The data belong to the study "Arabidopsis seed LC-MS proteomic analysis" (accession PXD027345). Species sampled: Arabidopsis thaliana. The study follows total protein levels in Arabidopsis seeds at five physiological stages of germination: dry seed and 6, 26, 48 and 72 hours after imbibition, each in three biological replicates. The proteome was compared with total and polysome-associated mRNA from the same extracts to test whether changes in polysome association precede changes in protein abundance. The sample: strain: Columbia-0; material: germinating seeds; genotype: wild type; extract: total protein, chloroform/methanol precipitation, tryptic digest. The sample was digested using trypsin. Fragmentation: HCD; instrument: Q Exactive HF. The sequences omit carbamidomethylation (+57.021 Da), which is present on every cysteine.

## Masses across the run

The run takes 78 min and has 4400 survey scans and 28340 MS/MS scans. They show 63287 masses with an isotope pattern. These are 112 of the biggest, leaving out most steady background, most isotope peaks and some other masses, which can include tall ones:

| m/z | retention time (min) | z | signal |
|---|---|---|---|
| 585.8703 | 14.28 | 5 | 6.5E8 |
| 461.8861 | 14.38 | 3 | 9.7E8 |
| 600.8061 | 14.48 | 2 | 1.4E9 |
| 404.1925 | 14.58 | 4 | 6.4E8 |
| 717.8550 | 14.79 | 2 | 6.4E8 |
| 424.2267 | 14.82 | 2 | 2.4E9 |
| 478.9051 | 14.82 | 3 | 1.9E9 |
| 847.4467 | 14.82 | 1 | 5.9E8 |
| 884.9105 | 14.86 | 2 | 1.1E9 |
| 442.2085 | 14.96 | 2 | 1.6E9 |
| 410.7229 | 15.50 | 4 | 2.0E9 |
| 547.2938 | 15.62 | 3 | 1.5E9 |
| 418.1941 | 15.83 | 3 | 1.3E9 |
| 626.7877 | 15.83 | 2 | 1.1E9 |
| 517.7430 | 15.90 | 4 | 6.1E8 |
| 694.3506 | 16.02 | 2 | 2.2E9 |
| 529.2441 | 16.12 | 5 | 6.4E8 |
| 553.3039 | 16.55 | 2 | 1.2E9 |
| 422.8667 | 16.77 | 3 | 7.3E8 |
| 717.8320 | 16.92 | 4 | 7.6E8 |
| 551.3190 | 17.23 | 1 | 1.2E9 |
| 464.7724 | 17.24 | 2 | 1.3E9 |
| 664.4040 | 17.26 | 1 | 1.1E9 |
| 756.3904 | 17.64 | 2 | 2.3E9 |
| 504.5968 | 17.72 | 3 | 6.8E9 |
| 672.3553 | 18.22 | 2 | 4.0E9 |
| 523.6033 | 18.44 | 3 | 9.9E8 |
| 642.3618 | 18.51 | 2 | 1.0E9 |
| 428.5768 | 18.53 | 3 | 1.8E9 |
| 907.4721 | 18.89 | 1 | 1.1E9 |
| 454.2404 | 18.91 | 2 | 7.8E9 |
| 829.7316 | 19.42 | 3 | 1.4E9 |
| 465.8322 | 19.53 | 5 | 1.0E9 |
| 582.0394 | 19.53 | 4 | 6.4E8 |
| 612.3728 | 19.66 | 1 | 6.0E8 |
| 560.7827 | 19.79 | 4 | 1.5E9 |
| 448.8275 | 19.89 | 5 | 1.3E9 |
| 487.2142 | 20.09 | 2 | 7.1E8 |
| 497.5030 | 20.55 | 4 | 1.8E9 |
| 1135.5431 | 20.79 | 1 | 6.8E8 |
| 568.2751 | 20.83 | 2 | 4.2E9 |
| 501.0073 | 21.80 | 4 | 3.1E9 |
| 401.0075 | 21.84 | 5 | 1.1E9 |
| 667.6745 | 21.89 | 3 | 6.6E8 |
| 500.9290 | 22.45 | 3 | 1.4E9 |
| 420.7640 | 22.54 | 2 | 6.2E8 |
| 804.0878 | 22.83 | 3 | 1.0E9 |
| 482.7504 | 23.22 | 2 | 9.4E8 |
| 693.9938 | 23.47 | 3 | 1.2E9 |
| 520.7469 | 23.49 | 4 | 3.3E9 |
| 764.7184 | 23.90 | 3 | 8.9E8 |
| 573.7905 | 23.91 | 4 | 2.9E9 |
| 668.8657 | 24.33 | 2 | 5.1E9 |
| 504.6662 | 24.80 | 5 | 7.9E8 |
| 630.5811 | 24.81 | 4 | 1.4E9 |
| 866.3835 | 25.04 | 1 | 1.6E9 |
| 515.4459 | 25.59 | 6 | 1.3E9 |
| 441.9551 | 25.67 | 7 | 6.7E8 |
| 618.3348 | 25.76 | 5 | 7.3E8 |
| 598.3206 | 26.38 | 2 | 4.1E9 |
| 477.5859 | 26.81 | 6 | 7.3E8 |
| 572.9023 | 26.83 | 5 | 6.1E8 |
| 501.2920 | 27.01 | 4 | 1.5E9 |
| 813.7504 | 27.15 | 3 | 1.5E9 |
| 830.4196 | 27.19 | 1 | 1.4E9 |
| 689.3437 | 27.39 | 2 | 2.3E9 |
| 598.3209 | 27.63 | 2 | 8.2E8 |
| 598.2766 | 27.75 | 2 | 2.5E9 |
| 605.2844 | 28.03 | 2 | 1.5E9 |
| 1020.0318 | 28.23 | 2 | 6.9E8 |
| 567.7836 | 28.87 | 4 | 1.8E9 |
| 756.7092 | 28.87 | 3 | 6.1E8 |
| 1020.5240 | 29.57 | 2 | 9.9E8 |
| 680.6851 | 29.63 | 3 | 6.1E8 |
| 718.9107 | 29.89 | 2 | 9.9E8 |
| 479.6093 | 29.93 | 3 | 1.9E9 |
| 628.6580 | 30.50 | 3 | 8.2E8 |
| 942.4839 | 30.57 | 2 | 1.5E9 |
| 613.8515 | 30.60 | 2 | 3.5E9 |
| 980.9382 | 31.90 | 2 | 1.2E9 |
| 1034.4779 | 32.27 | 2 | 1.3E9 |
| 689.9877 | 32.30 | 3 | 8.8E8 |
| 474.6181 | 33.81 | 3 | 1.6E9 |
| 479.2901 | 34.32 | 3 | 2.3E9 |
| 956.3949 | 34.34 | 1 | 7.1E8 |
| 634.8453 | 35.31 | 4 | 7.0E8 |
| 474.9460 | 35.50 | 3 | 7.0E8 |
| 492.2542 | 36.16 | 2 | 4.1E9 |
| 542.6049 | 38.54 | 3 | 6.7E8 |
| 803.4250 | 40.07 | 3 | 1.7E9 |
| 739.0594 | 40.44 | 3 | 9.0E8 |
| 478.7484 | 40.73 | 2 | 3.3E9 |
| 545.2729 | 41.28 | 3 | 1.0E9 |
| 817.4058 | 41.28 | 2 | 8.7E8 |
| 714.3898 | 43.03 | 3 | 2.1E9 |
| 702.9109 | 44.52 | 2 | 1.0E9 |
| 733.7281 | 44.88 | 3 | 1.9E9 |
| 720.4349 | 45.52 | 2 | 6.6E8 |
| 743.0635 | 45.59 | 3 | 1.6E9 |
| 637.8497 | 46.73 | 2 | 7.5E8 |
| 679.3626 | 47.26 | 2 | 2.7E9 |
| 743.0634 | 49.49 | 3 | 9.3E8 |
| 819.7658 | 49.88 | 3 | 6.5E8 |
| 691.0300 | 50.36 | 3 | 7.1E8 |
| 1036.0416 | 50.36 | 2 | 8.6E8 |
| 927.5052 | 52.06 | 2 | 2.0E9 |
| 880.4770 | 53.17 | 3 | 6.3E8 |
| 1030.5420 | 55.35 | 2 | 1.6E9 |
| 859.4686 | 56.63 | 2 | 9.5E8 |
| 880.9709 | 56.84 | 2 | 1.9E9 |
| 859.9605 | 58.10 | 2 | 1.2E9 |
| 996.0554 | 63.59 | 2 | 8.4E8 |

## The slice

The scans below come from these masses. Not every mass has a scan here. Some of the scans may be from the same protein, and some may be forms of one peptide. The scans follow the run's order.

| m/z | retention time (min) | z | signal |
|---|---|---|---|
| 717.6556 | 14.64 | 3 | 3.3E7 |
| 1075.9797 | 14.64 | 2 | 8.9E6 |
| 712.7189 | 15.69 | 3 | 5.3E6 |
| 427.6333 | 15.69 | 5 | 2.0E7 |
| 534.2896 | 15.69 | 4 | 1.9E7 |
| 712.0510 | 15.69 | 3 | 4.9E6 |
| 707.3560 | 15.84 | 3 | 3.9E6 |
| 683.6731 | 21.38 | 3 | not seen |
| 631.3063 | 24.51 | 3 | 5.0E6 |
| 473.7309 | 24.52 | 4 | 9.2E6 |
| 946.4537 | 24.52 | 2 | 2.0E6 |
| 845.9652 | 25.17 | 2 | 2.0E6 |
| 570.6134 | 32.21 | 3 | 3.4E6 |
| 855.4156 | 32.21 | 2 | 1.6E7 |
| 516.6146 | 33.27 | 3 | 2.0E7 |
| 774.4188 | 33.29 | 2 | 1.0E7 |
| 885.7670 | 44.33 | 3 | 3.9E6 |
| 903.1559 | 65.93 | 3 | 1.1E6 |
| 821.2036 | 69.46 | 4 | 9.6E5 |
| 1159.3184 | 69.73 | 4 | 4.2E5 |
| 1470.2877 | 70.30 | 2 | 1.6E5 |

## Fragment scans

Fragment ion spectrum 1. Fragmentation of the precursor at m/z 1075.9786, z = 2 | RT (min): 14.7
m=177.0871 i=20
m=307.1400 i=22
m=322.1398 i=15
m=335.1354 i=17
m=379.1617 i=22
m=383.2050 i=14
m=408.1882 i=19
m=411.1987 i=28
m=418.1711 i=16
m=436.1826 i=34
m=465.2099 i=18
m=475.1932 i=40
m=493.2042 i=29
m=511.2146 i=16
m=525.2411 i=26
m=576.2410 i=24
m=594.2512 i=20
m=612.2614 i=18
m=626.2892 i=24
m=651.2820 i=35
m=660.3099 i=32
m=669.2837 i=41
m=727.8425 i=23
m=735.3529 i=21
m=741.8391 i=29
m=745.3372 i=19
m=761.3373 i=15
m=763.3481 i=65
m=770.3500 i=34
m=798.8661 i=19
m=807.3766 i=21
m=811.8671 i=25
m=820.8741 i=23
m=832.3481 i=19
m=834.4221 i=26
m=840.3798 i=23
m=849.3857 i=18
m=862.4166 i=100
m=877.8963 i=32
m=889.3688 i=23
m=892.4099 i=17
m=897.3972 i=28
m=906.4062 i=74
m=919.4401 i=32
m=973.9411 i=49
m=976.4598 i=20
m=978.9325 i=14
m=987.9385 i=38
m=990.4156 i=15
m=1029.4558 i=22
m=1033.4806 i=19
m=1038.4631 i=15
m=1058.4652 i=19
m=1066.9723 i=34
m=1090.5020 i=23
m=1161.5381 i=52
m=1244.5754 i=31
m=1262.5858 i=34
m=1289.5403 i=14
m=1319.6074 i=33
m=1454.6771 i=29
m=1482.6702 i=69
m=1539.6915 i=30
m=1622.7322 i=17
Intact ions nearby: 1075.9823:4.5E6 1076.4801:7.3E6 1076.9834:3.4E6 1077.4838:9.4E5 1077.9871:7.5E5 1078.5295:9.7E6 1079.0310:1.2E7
Top candidate: TTAHNTHVGGGGATGYGTGGGYTG (confidence 99%)
Source protein: Late embryogenesis abundant protein 46 (LEA46, Q9FG31)
Peak assignments: 177.09 is y(2), 322.14 is y(3)-H2O, 335.14 is internal GGGY, 379.16 is y(4)-H2O, 383.21 is a(4), 411.20 is b(4), 436.18 is y(5)-H2O, 493.20 is y(6)-H2O, 511.21 is y(6), 525.24 is b(5), 594.25 is y(7)-H2O, 612.26 is y(7), 626.29 is b(6), 660.31 is b(15)++, 669.28 is y(8), 735.35 is a(7), 741.84 is b(16)++, 745.34 is b(7)-H2O, 763.35 is b(7), 770.35 is b(17)++, 811.87 is b(18)-H2O++, 820.87 is b(18)++, 832.35 is y(9), 834.42 is a(8), 840.38 is b(19)-H2O++, 849.39 is b(19)++, 862.42 is b(8), 877.90 is b(20)++, 889.37 is y(10), 897.40 is b(21)-H2O++, 906.41 is b(21)++, 919.44 is b(9), 976.46 is b(10), 978.93 is b(22)-H2O++, 987.94 is b(22)++, 990.42 is y(11), 1029.46 is b(23)-H2O++, 1033.48 is b(11), 1038.46 is b(23)++, 1066.97 is precursor-H2O++, 1090.50 is b(12), 1161.54 is b(13), 1244.58 is b(14)-H2O, 1262.59 is b(14), 1289.54 is y(16), 1319.61 is b(15), 1454.68 is a(16), 1482.67 is b(16), 1539.69 is b(17), 1622.73 is b(18)-H2O

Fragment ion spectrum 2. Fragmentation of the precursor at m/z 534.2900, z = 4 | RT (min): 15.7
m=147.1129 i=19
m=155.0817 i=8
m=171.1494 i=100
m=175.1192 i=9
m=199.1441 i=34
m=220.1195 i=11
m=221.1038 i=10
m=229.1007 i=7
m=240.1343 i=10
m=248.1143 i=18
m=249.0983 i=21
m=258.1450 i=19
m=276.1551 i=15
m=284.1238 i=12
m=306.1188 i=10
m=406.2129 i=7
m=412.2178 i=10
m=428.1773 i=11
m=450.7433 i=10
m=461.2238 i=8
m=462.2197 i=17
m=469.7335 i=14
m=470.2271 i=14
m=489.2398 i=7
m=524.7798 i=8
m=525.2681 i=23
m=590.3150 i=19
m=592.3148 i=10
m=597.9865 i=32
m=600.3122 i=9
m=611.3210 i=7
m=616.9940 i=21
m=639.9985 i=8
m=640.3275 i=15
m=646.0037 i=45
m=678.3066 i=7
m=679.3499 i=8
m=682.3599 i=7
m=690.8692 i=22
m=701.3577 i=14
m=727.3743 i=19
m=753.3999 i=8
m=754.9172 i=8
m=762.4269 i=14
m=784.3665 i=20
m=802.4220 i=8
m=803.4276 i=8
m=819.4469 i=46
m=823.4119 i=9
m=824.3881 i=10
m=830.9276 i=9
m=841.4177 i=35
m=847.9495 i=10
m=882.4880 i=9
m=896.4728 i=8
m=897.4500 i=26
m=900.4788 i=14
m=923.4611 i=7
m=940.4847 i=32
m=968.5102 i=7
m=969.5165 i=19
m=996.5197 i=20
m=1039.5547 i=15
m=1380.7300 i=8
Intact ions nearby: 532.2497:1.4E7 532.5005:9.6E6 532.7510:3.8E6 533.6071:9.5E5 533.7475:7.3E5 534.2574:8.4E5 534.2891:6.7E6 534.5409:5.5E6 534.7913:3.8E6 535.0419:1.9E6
Top candidate: VVSGPGEKPMIVVNHKGEEK (confidence 99%)
Source protein: Heat shock 70 kDa protein 4 (HSP70-4, Q9LHA8)
Peak assignments: 147.11 is y(1), 155.08 is internal GP, 171.15 is a(2), 199.14 is b(2), 229.10 is internal PM, 258.15 is y(2)-H2O, 276.16 is y(2), 284.12 is internal PGE, 412.22 is internal PGEK, 462.22 is y(4), 590.32 is y(5), 597.99 is y(16)+++, 616.99 is y(17)+++, 646.00 is y(18)+++, 682.36 is y(12)-NH3++, 690.87 is y(12)++, 727.37 is y(6), 754.92 is y(13)++, 823.41 is y(7)-H2O, 824.39 is y(7)-NH3, 841.42 is y(7), 847.95 is y(15)++, 896.47 is y(16)++, 923.46 is y(8)-NH3, 940.48 is y(8), 968.51 is y(18)++, 1039.55 is y(9), 1380.73 is y(12)

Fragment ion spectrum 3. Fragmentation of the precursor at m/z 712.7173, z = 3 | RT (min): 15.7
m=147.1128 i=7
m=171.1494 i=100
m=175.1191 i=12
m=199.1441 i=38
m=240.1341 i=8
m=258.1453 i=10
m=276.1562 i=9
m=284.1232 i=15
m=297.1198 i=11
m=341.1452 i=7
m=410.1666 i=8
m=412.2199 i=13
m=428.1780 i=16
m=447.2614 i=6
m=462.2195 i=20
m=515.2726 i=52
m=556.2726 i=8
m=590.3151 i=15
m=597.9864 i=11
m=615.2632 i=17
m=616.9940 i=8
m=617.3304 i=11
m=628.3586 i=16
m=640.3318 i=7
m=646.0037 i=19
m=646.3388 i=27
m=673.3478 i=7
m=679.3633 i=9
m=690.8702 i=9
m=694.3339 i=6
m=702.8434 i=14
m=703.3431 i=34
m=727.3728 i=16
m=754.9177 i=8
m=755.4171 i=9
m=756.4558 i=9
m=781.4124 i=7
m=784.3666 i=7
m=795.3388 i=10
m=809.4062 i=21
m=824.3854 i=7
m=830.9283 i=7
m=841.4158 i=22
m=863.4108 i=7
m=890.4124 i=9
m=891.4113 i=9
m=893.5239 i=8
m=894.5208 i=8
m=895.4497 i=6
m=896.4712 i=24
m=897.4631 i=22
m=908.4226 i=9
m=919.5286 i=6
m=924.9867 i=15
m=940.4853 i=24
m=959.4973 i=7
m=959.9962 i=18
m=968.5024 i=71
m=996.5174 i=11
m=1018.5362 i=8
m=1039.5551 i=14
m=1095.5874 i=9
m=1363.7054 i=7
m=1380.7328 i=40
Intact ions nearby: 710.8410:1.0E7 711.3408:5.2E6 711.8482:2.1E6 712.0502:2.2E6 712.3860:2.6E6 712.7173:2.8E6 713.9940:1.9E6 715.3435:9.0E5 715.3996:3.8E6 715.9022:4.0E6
Top candidate: VVSGPGEKPMIVVNHKGEEK as its M+2 isotope (confidence 99%)
Source protein: Heat shock 70 kDa protein 4 (HSP70-4, Q9LHA8)
Peak assignments: 147.11 is y(1), 171.15 is a(2), 199.14 is b(2), 258.15 is y(2)-H2O, 276.16 is y(2), 284.12 is internal PGE, 341.15 is internal GPGE, 412.22 is internal PGEK, 462.22 is y(4), 590.32 is y(5), 616.99 is y(17)+++, 617.33 is y(17)+++ 13C, 646.00 is y(18)+++, 646.34 is y(18)+++ 13C, 690.87 is y(12)++, 727.37 is y(6), 754.92 is y(13)++, 755.42 is y(13)++ 13C, 824.39 is y(7)-NH3, 841.42 is y(7), 896.47 is y(16)++, 924.99 is y(17)++, 940.49 is y(8), 959.50 is y(18)-H2O++, 960.00 is y(18)-NH3++, 968.50 is y(18)++, 1039.56 is y(9), 1095.59 is b(11), 1363.71 is y(12)-NH3, 1380.73 is y(12)

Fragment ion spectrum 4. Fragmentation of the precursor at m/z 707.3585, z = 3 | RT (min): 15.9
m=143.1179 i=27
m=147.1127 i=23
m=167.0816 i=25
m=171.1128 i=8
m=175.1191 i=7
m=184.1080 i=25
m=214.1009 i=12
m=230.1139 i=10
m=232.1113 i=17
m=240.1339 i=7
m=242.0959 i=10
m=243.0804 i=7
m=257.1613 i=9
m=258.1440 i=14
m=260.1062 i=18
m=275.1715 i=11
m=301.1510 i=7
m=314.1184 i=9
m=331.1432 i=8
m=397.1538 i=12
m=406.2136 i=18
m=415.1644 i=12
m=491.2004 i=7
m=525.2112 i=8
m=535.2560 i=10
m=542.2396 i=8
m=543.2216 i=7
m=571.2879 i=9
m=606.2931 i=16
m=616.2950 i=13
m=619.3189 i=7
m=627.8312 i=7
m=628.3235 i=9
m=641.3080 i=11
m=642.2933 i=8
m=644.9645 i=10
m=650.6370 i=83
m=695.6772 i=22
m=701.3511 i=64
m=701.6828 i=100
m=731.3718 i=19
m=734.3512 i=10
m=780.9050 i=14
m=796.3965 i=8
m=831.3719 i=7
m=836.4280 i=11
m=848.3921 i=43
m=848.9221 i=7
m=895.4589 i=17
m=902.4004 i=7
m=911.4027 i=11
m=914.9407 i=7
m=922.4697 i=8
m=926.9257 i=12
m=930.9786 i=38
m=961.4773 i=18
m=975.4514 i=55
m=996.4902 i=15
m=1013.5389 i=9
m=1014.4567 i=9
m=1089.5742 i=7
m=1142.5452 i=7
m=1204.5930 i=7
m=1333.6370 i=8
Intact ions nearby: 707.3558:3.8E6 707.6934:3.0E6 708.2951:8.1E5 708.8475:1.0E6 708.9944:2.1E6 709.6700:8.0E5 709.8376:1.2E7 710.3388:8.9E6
Top candidate: QMATQVKEDKINQAEMQK (confidence 99%)
Source protein: Late embryogenesis abundant protein 46 (LEA46, Q9FG31)
Peak assignments: 147.11 is y(1), 230.11 is internal TQ, 232.11 is a(2), 242.10 is b(2)-H2O, 243.08 is b(2)-NH3, 257.16 is y(2)-H2O, 258.14 is y(2)-NH3, 260.11 is b(2), 275.17 is y(2), 301.15 is internal ATQ, 314.12 is b(3)-NH3, 331.14 is b(3), 406.21 is y(3), 415.16 is b(4)-NH3, 535.26 is y(4), 542.24 is b(5)-H2O, 543.22 is b(5)-NH3, 571.29 is b(10)-H2O++, 606.29 is y(5), 627.83 is b(11)-H2O++, 628.32 is b(11)-NH3++, 641.31 is b(6)-H2O, 642.29 is b(6)-NH3, 701.35 is precursor-H2O+++, 701.68 is precursor-NH3+++, 731.37 is y(12)++, 734.35 is y(6), 780.91 is y(13)++, 831.37 is y(7)-NH3, 836.43 is y(14)-NH3++, 848.39 is y(7), 848.92 is b(15)-H2O++, 895.46 is y(15)++, 922.47 is y(16)-NH3++, 930.98 is y(16)++, 961.48 is y(8), 996.49 is y(17)++, 1014.46 is b(9)-NH3, 1089.57 is y(9), 1142.55 is b(10)-NH3, 1204.59 is y(10), 1333.64 is y(11)

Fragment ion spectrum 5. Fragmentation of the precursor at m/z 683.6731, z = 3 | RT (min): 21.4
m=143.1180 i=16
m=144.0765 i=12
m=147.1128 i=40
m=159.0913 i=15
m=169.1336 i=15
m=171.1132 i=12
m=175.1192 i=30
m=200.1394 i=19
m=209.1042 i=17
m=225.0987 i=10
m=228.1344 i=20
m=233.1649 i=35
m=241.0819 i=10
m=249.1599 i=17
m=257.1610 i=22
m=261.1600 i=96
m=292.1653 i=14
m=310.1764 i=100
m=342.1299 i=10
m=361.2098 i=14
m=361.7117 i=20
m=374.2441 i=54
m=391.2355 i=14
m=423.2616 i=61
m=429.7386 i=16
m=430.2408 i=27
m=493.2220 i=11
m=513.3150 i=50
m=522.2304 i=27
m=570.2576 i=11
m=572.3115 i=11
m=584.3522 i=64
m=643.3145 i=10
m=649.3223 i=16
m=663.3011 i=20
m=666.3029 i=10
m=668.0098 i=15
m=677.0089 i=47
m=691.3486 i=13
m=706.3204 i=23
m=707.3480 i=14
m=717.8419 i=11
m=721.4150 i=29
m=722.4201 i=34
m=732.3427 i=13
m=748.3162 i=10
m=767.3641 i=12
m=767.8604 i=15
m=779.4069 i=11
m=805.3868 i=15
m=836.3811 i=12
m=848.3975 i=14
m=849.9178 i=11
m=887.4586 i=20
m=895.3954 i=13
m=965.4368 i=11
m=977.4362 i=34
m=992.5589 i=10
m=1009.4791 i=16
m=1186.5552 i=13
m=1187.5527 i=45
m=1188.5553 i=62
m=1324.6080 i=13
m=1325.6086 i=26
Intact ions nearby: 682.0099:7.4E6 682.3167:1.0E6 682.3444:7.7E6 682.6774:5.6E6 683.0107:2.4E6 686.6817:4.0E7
Top candidate: RYSDPSVQADKSHWPFK as its M+1 isotope (confidence 50%)
Source protein: Heat shock 70 kDa protein 4 (HSP70-4, Q9LHA8), if the peptide is right
Peak assignments: 147.11 is y(1), 159.09 is Imm-W, 391.24 is y(3), 522.23 is b(4), 706.32 is b(6), 805.39 is b(7)

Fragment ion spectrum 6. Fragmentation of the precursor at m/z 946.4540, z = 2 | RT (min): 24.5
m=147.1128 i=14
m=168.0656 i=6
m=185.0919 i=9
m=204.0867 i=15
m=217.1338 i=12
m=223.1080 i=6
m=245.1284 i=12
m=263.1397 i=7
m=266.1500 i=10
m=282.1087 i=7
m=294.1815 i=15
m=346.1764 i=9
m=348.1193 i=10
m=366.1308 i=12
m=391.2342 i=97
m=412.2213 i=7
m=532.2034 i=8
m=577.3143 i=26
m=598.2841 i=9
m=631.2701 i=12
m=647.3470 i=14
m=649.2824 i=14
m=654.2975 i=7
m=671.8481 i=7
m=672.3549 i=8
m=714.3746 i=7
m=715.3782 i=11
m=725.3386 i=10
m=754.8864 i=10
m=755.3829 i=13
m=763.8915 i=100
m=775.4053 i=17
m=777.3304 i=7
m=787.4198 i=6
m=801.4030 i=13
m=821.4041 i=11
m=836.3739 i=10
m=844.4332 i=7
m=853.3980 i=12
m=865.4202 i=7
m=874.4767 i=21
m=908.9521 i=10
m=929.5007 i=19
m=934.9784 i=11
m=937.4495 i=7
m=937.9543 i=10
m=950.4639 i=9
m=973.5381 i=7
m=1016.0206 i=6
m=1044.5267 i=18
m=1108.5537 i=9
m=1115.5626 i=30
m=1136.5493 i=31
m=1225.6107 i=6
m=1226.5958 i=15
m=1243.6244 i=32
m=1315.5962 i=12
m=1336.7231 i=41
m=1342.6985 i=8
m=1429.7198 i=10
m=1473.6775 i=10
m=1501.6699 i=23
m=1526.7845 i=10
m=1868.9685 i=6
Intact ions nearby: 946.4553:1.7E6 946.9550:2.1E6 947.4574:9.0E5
Top candidate: YSDPSVQADKSHWPFK (confidence 99%)
Source protein: Heat shock 70 kDa protein 4 (HSP70-4, Q9LHA8)
Peak assignments: 147.11 is y(1), 185.09 is internal PS, 217.13 is internal PF-CO, 223.11 is a(2), 245.13 is internal PF, 294.18 is y(2), 348.12 is b(3)-H2O, 366.13 is b(3), 391.23 is y(3), 412.22 is internal PSVQ, 532.20 is b(5)-H2O, 577.31 is y(4), 598.28 is internal PSVQAD, 631.27 is b(6)-H2O, 649.28 is b(6), 671.85 is y(11)++, 672.35 is y(11)++ 13C, 714.37 is y(5), 754.89 is y(13)-H2O++, 755.38 is y(13)-NH3++, 763.89 is y(13)++, 801.40 is y(6), 821.40 is y(14)++, 929.50 is y(7), 937.45 is precursor-H2O++, 937.95 is precursor-H2O++ 13C, 1044.53 is y(8), 1115.56 is y(9), 1225.61 is y(10)-H2O, 1226.60 is y(10)-NH3, 1243.62 is y(10), 1315.60 is b(12), 1342.70 is y(11), 1429.72 is y(12), 1473.68 is a(13), 1501.67 is b(13), 1526.78 is y(13)

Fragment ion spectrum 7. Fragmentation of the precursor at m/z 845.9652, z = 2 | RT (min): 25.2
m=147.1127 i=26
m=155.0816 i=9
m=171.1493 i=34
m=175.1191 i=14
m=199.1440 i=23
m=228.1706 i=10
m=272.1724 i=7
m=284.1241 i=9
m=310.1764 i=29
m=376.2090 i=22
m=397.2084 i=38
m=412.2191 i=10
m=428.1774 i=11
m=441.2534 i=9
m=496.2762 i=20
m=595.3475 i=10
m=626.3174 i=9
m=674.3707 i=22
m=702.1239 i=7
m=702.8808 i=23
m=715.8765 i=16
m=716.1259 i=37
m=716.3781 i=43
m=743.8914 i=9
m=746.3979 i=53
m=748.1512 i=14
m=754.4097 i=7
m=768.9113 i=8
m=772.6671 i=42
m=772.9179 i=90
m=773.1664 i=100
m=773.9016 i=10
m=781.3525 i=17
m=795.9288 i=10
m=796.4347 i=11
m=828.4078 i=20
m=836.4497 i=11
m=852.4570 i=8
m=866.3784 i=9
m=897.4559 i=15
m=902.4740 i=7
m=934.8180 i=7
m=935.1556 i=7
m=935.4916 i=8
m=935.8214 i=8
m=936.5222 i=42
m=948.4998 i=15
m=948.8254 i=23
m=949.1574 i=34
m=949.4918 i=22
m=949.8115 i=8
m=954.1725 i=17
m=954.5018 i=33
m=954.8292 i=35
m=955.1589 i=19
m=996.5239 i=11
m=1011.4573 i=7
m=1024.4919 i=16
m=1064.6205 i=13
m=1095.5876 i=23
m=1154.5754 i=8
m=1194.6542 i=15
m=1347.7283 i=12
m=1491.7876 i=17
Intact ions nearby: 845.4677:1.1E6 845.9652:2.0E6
Top candidate: VVSGPGEKPMIVVSYK as its M+1 isotope (confidence 90%)
Source protein: Heat shock 70 kDa protein 5 (HSP70-5, Q9S9N1)
Peak assignments: 147.11 is y(1), 171.15 is a(2), 199.14 is b(2), 284.12 is internal PGE, 310.18 is y(2), 397.21 is y(3), 412.22 is internal PGEK, 441.25 is internal PMIV, 496.28 is y(4), 595.35 is y(5), 626.32 is b(7), 674.37 is y(12)++, 702.88 is y(13)++, 746.40 is y(14)++, 754.41 is b(8), 795.93 is y(15)++, 796.43 is y(15)++ 13C, 936.52 is y(8), 1064.62 is y(9), 1095.59 is b(11), 1194.65 is b(12), 1347.73 is y(12), 1491.79 is y(14)

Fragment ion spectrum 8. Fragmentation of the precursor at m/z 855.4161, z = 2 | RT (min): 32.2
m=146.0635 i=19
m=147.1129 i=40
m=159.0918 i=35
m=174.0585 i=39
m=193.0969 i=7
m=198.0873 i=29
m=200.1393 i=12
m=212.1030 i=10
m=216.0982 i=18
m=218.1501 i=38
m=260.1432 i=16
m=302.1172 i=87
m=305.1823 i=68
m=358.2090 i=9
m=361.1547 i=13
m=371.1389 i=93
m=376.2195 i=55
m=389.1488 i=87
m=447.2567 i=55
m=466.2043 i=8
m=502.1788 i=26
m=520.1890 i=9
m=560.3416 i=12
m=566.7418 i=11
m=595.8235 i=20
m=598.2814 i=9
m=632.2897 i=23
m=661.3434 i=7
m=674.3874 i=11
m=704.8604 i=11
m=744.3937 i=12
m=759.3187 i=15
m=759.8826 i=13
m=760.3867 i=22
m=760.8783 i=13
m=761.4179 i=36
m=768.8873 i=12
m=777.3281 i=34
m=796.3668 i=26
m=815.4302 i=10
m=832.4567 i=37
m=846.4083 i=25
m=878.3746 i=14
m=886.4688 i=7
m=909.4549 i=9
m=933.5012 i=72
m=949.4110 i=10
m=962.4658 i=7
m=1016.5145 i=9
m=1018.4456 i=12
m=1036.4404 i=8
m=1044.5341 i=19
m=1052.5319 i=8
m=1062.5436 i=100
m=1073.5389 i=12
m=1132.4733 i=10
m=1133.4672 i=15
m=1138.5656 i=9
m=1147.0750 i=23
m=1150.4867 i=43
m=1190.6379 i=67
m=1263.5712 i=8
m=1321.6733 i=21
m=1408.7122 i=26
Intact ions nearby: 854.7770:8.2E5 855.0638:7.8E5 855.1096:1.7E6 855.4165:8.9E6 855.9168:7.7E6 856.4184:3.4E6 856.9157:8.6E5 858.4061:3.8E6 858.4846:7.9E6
Top candidate: (ac)-MQSMKETASNIAASAK (confidence 99%)
Source protein: Late embryogenesis abundant protein 46 (LEA46, Q9FG31)
Peak assignments: 146.06 is a(1), 147.11 is y(1), 174.06 is b(1), 198.09 is internal QS-H2O, 200.14 is y(2)-H2O, 216.10 is internal QS, 218.15 is y(2), 260.14 is internal MK, 302.12 is b(2), 305.18 is y(3), 358.21 is y(4)-H2O, 361.15 is a(3), 371.14 is b(3)-H2O, 376.22 is y(4), 389.15 is b(3), 447.26 is y(5), 466.20 is b(8)-H2O++, 502.18 is b(4)-H2O, 520.19 is b(4), 560.34 is y(6), 566.74 is b(10)-H2O++, 595.82 is y(12)++, 632.29 is b(11)++, 661.34 is y(13)++, 674.39 is y(7), 704.86 is y(14)++, 744.39 is y(8)-NH3, 759.32 is b(6)-H2O, 759.88 is y(15)-H2O++, 760.39 is y(15)-H2O++ 13C, 761.42 is y(8), 768.89 is y(15)++, 777.33 is b(6), 815.43 is y(9)-NH3, 832.46 is y(9), 846.41 is precursor-H2O++, 878.37 is b(7), 933.50 is y(10), 949.41 is b(8), 1036.44 is b(9), 1044.53 is y(11)-H2O, 1062.54 is y(11), 1132.47 is b(10)-H2O, 1133.47 is b(10)-NH3, 1150.49 is b(10), 1190.64 is y(12), 1263.57 is b(11), 1321.67 is y(13), 1408.71 is y(14)

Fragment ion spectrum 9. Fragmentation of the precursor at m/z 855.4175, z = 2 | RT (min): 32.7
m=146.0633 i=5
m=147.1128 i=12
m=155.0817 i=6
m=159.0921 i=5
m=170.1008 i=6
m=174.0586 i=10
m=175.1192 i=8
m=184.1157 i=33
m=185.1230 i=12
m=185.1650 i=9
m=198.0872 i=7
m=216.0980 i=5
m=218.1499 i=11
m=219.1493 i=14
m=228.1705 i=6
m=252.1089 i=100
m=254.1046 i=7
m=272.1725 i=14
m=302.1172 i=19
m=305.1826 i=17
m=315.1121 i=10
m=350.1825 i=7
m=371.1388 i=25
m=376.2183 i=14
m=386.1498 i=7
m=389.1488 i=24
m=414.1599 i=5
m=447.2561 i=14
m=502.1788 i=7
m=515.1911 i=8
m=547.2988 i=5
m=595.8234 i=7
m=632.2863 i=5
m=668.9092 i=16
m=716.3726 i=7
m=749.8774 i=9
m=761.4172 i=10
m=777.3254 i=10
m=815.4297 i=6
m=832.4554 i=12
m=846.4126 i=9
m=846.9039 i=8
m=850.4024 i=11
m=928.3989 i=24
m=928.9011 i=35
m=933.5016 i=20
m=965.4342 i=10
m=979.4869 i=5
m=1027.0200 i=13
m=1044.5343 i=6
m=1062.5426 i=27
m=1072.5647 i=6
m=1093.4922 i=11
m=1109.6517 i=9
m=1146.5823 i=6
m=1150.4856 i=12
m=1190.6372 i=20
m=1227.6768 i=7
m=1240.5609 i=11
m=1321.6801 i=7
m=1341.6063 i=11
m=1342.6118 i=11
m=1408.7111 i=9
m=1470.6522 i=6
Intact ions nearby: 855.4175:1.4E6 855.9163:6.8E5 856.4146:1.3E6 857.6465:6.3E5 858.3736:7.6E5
Same precursor as scan 8. Recurring here: that scan's y(8), y(9), y(10), y(11), y(12), y(12)++, y(13) and y(14).
Top candidate: (ac)-MQSMKETASNIAASAK (confidence 99%)
Source protein: Late embryogenesis abundant protein 46 (LEA46, Q9FG31)
Peak assignments: 146.06 is a(1), 147.11 is y(1), 174.06 is b(1), 198.09 is internal QS-H2O, 216.10 is internal QS, 218.15 is y(2), 302.12 is b(2), 305.18 is y(3), 371.14 is b(3)-H2O, 376.22 is y(4), 389.15 is b(3), 447.26 is y(5), 502.18 is b(4)-H2O, 595.82 is y(12)++, 632.29 is b(11)++, 761.42 is y(8), 777.33 is b(6), 815.43 is y(9)-NH3, 832.46 is y(9), 846.41 is precursor-H2O++, 846.90 is precursor-NH3++, 933.50 is y(10), 1044.53 is y(11)-H2O, 1062.54 is y(11), 1150.49 is b(10), 1190.64 is y(12), 1321.68 is y(13), 1408.71 is y(14)

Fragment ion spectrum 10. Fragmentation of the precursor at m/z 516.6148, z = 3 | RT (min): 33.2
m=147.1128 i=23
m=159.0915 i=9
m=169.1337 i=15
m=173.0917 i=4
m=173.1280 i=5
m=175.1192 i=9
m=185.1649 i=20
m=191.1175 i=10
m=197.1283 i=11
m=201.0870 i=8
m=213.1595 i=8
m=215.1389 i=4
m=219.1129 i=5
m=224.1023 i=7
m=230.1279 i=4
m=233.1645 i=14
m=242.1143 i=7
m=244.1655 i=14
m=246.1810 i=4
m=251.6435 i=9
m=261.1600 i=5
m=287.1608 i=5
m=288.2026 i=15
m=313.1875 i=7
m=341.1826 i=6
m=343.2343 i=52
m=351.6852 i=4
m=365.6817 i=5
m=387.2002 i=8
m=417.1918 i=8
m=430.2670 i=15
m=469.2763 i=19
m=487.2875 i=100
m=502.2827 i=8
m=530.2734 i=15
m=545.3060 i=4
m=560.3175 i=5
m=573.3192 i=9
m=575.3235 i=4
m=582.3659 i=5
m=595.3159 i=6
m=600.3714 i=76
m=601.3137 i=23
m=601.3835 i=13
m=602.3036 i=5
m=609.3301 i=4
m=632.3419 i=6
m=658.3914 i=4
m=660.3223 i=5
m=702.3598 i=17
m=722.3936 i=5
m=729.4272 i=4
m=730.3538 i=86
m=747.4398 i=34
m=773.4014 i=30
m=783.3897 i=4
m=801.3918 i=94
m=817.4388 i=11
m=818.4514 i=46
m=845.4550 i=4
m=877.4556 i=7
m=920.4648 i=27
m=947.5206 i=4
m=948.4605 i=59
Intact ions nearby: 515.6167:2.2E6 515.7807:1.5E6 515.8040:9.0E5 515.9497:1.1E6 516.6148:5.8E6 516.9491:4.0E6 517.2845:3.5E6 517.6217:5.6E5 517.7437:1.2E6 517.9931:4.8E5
Top candidate: MREIAEAFLGSPVK (confidence 99%)
Source protein: Heat shock 70 kDa protein 4 (HSP70-4, Q9LHA8)
Peak assignments: 147.11 is y(1), 169.13 is internal PV-CO, 173.09 is internal AE-CO, 191.12 is internal AF-CO, 197.13 is internal PV, 201.09 is internal AE, 219.11 is internal AF, 224.10 is internal GSP-H2O, 233.16 is internal FL-CO, 242.11 is internal GSP, 246.18 is y(2), 261.16 is internal FL, 341.18 is internal GSPV, 343.23 is y(3), 365.68 is b(6)++, 417.19 is b(3), 430.27 is y(4), 469.28 is y(5)-H2O, 487.29 is y(5), 502.28 is a(4), 530.27 is b(4), 573.32 is a(5), 582.37 is y(6)-H2O, 600.37 is y(6), 601.31 is b(5), 702.36 is a(6), 729.43 is y(7)-H2O, 730.35 is b(6), 747.44 is y(7), 773.40 is a(7), 801.39 is b(7), 920.46 is a(8), 947.52 is y(9), 948.46 is b(8)

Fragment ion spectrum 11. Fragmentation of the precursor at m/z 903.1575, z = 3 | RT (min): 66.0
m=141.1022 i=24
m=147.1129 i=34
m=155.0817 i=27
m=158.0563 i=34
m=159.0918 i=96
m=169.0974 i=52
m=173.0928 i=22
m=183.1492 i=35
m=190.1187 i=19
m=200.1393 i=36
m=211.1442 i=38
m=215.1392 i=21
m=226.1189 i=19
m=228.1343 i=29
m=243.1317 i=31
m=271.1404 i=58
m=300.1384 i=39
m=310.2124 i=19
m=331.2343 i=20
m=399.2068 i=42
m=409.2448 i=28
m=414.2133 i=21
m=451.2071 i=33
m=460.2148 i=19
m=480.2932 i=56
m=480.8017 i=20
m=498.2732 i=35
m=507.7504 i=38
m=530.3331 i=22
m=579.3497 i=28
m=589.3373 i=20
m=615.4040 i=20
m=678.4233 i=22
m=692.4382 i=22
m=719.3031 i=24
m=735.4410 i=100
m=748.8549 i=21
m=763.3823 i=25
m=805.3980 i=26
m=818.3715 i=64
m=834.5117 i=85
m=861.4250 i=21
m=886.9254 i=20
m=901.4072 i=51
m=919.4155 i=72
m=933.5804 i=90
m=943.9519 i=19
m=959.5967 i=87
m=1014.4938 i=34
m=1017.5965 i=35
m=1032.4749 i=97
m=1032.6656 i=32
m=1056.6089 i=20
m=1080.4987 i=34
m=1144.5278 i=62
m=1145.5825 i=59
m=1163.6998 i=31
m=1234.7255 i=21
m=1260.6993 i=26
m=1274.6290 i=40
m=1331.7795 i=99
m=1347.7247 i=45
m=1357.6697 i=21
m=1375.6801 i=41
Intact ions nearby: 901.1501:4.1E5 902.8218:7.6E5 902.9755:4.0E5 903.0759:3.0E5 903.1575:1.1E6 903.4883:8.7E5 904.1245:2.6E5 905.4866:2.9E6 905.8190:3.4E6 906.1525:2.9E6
Top candidate: KETCEAVTIIETPAMVVVGVVAYVK as its M+1 isotope (confidence 99%)
Source protein: Large ribosomal subunit protein uL3z (ARP1, P17094)
Peak assignments: 141.10 is internal PA-CO, 147.11 is y(1), 169.10 is internal PA, 215.14 is internal TI, 300.14 is internal PAM, 399.21 is internal PAMV, 409.24 is y(3), 451.21 is b(8)-H2O++, 460.21 is b(8)++, 498.27 is internal PAMVV, 507.75 is b(9)-H2O++, 579.35 is y(5), 678.42 is y(6), 719.30 is b(6), 735.44 is y(7), 763.38 is b(14)-H2O++, 818.37 is b(7), 834.51 is y(8), 901.41 is b(8)-H2O, 919.42 is b(8), 933.58 is y(9), 1014.49 is b(9)-H2O, 1145.58 is b(10), 1163.70 is y(11), 1234.73 is y(12), 1274.63 is b(11), 1331.78 is y(13), 1357.67 is b(12)-H2O, 1375.68 is b(12)

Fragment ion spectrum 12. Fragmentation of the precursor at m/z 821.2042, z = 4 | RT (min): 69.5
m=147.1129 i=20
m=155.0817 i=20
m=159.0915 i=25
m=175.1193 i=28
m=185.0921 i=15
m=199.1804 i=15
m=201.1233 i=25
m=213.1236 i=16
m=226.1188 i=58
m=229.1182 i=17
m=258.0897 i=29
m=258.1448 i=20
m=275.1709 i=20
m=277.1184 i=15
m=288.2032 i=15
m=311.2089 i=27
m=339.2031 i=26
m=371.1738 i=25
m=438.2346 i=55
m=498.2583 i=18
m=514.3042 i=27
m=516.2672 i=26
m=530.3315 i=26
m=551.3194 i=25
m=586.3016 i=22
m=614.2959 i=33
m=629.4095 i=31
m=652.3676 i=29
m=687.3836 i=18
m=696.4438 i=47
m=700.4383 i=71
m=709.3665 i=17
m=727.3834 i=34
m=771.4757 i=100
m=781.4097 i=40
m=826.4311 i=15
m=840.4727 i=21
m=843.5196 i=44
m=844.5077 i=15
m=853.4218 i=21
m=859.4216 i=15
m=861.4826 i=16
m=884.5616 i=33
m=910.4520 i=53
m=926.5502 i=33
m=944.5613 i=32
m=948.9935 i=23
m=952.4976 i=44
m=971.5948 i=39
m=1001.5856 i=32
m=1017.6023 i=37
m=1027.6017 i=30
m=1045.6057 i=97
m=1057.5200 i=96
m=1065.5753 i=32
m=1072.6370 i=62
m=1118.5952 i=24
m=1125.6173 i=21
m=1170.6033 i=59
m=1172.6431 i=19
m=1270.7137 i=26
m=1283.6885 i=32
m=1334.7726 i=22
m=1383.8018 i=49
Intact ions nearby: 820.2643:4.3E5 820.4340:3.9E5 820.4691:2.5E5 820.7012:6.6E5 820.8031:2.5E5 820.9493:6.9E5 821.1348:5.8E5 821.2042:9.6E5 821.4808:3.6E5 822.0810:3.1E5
Top candidate: ALRELLFTTPGALPCLSGVILFEETLYQK as its M+2 isotope (confidence 99%)
Source protein: Fructose-bisphosphate aldolase 6, cytosolic (FBA6, Q9SJQ9)
Peak assignments: 147.11 is y(1), 155.08 is internal PG, 201.12 is internal LS, 226.12 is internal PGA, 258.09 is internal PC, 258.14 is y(2)-NH3, 275.17 is y(2), 277.12 is internal FE, 339.20 is internal PGAL, 371.17 is internal LPC, 438.23 is y(3), 514.30 is b(9)-H2O++, 551.32 is y(4), 614.30 is internal PCLSGV, 652.37 is y(5), 696.44 is b(6), 781.41 is y(6), 910.45 is y(7), 926.55 is b(8)-H2O, 944.56 is b(8), 948.99 is y(16)++, 1027.60 is b(9)-H2O, 1045.61 is b(9), 1057.52 is y(8), 1170.60 is y(9), 1270.71 is b(12), 1283.69 is y(10), 1383.80 is b(13)

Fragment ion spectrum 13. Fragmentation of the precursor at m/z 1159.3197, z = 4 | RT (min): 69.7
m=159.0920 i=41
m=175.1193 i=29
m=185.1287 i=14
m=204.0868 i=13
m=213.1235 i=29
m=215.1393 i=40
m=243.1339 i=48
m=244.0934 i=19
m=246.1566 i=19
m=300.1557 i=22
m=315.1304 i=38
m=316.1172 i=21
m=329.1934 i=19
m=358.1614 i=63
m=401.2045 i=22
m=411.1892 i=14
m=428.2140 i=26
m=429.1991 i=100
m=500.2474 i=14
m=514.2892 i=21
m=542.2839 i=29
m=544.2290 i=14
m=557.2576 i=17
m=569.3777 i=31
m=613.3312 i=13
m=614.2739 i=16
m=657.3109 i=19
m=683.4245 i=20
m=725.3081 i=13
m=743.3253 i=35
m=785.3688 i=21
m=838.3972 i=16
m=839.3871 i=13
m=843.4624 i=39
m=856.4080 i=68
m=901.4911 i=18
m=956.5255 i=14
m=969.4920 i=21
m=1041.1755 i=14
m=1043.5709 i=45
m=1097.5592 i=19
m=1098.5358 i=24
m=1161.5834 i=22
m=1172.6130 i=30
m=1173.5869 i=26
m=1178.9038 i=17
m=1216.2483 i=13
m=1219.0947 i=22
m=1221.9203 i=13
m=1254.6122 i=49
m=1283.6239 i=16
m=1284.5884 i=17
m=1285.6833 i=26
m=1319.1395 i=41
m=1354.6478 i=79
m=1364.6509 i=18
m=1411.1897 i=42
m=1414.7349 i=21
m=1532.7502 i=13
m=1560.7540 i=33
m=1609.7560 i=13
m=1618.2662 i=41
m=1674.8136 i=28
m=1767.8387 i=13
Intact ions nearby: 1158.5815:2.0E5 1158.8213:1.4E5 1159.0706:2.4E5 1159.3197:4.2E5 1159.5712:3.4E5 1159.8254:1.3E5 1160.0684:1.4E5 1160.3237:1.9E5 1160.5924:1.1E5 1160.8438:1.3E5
Top candidate: IEDAIDQAIEWLDGNQLAEADEFEDKMKELESLCNPIIAR as its M+2 isotope (confidence 99%)
Source protein: Heat shock 70 kDa protein 4 (HSP70-4, Q9LHA8)
Peak assignments: 159.09 is Imm-W, 175.12 is y(1), 185.13 is internal AI, 215.14 is a(2), 243.13 is b(2), 244.09 is internal DQ, 246.16 is y(2), 300.16 is internal DAI, 315.13 is internal DQA, 316.12 is internal EDA, 358.16 is b(3), 401.20 is a(4), 411.19 is b(4)-H2O, 428.21 is internal AIDQ, 429.20 is b(4), 514.29 is a(5), 542.28 is b(5), 569.38 is y(5), 657.31 is b(6), 683.42 is y(6), 785.37 is b(7), 838.40 is b(8)-H2O, 839.39 is b(8)-NH3, 856.41 is b(8), 901.49 is y(15)++, 969.49 is b(9), 1043.57 is y(9), 1098.54 is b(10), 1161.58 is y(19)++, 1172.61 is y(10), 1178.90 is y(30)+++, 1219.09 is y(20)++, 1221.92 is y(31)+++, 1254.61 is y(21)++, 1285.68 is y(11), 1319.14 is y(22)++, 1354.65 is y(23)++, 1411.19 is y(24)++, 1414.73 is y(12), 1560.75 is y(27)++, 1609.76 is b(28)++, 1618.27 is y(28)++, 1674.81 is y(29)++, 1767.84 is y(30)++

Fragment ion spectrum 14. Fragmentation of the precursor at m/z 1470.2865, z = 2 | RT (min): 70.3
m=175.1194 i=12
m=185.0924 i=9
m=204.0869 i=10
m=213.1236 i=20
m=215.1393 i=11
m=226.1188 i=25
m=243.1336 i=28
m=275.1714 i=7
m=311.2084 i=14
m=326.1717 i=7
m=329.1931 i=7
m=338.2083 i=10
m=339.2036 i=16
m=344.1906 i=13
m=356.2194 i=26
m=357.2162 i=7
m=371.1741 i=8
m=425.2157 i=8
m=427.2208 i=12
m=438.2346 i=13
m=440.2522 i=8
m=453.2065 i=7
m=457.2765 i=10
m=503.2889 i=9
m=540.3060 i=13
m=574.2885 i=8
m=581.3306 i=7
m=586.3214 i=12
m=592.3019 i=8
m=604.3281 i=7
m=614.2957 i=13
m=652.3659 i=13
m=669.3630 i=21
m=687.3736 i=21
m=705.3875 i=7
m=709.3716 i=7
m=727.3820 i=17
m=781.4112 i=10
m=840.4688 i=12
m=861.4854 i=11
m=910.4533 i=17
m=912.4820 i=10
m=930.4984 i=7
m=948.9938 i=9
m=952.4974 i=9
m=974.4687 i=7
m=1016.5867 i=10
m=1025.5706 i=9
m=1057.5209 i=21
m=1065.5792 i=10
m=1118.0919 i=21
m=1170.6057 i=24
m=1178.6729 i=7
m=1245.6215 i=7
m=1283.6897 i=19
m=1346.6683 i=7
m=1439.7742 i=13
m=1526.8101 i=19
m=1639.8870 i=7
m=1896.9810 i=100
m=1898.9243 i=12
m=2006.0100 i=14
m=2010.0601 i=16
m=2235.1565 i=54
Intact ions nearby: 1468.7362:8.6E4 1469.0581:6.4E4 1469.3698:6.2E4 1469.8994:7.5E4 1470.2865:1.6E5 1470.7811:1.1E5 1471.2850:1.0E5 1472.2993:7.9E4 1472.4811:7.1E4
Top candidate: ELLFTTPGALPCLSGVILFEETLYQK (confidence 99%)
Source protein: Fructose-bisphosphate aldolase 6, cytosolic (FBA6, Q9SJQ9)
Peak assignments: 215.14 is a(2), 226.12 is internal PGA, 243.13 is b(2), 275.17 is y(2), 338.21 is b(3)-H2O, 339.20 is internal PGAL, 356.22 is b(3), 357.22 is internal LSGV, 371.17 is internal LPC, 438.23 is y(3), 503.29 is b(4), 586.32 is b(5)-H2O, 604.33 is b(5), 614.30 is internal PCLSGV, 652.37 is y(5), 687.37 is b(6)-H2O, 705.39 is b(6), 781.41 is y(6), 910.45 is y(7), 912.48 is b(9)-H2O, 930.50 is b(9), 948.99 is y(16)++, 1025.57 is b(10)-H2O, 1057.52 is y(8), 1118.09 is y(20)++, 1170.61 is y(9), 1283.69 is y(10), 1439.77 is y(12), 1526.81 is y(13), 1639.89 is y(14), 1896.98 is y(16), 2010.06 is y(17), 2235.16 is y(20)

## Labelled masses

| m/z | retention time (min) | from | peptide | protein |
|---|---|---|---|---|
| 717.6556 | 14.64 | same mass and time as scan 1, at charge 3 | TTAHNTHVGGGGATGYGTGGGYTG | LEA46 |
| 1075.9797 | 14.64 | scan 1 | TTAHNTHVGGGGATGYGTGGGYTG | LEA46 |
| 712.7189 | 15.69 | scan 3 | VVSGPGEKPMIVVNHKGEEK as its M+2 isotope | HSP70-4 |
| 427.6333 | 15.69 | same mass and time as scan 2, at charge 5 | VVSGPGEKPMIVVNHKGEEK | HSP70-4 |
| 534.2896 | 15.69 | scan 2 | VVSGPGEKPMIVVNHKGEEK | HSP70-4 |
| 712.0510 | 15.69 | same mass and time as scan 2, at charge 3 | VVSGPGEKPMIVVNHKGEEK | HSP70-4 |
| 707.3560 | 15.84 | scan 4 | QMATQVKEDKINQAEMQK | LEA46 |
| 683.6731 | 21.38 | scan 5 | RYSDPSVQADKSHWPFK as its M+1 isotope (uncertain) | HSP70-4, if the peptide is right |
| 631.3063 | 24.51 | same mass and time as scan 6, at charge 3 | YSDPSVQADKSHWPFK | HSP70-4 |
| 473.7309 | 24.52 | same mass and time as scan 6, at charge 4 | YSDPSVQADKSHWPFK | HSP70-4 |
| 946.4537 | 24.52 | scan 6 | YSDPSVQADKSHWPFK | HSP70-4 |
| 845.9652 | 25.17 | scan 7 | VVSGPGEKPMIVVSYK as its M+1 isotope | HSP70-5 |
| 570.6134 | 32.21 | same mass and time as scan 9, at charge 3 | (ac)-MQSMKETASNIAASAK | LEA46 |
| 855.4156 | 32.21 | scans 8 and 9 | (ac)-MQSMKETASNIAASAK | LEA46 |
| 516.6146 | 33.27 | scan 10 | MREIAEAFLGSPVK | HSP70-4 |
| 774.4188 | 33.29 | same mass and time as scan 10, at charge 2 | MREIAEAFLGSPVK | HSP70-4 |
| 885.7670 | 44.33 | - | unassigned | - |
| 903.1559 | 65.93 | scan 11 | KETCEAVTIIETPAMVVVGVVAYVK as its M+1 isotope | ARP1 |
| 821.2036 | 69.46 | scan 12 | ALRELLFTTPGALPCLSGVILFEETLYQK as its M+2 isotope | FBA6 |
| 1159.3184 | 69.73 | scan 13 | IEDAIDQAIEWLDGNQLAEADEFEDKMKELESLCNPIIAR as its M+2 isotope | HSP70-4 |
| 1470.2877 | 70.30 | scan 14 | ELLFTTPGALPCLSGVILFEETLYQK | FBA6 |

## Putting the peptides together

- Scans 1, 4, 8 and 9: 3 peptides of Late embryogenesis abundant protein 46 (LEA46, Q9FG31). These scans cover residues 1-16, 42-59 and 135-158 of its 158 residues.
- Scans 2, 3, 6, 10 and 13: 4 peptides of Heat shock 70 kDa protein 4 (HSP70-4, Q9LHA8). These scans cover residues 81-116, 131-144 and 576-615 of its 650 residues. Scan 5 may belong here too.
- Scans 12 and 14: 2 peptides of Fructose-bisphosphate aldolase 6, cytosolic (FBA6, Q9SJQ9). These scans cover residues 54-82 of its 358 residues.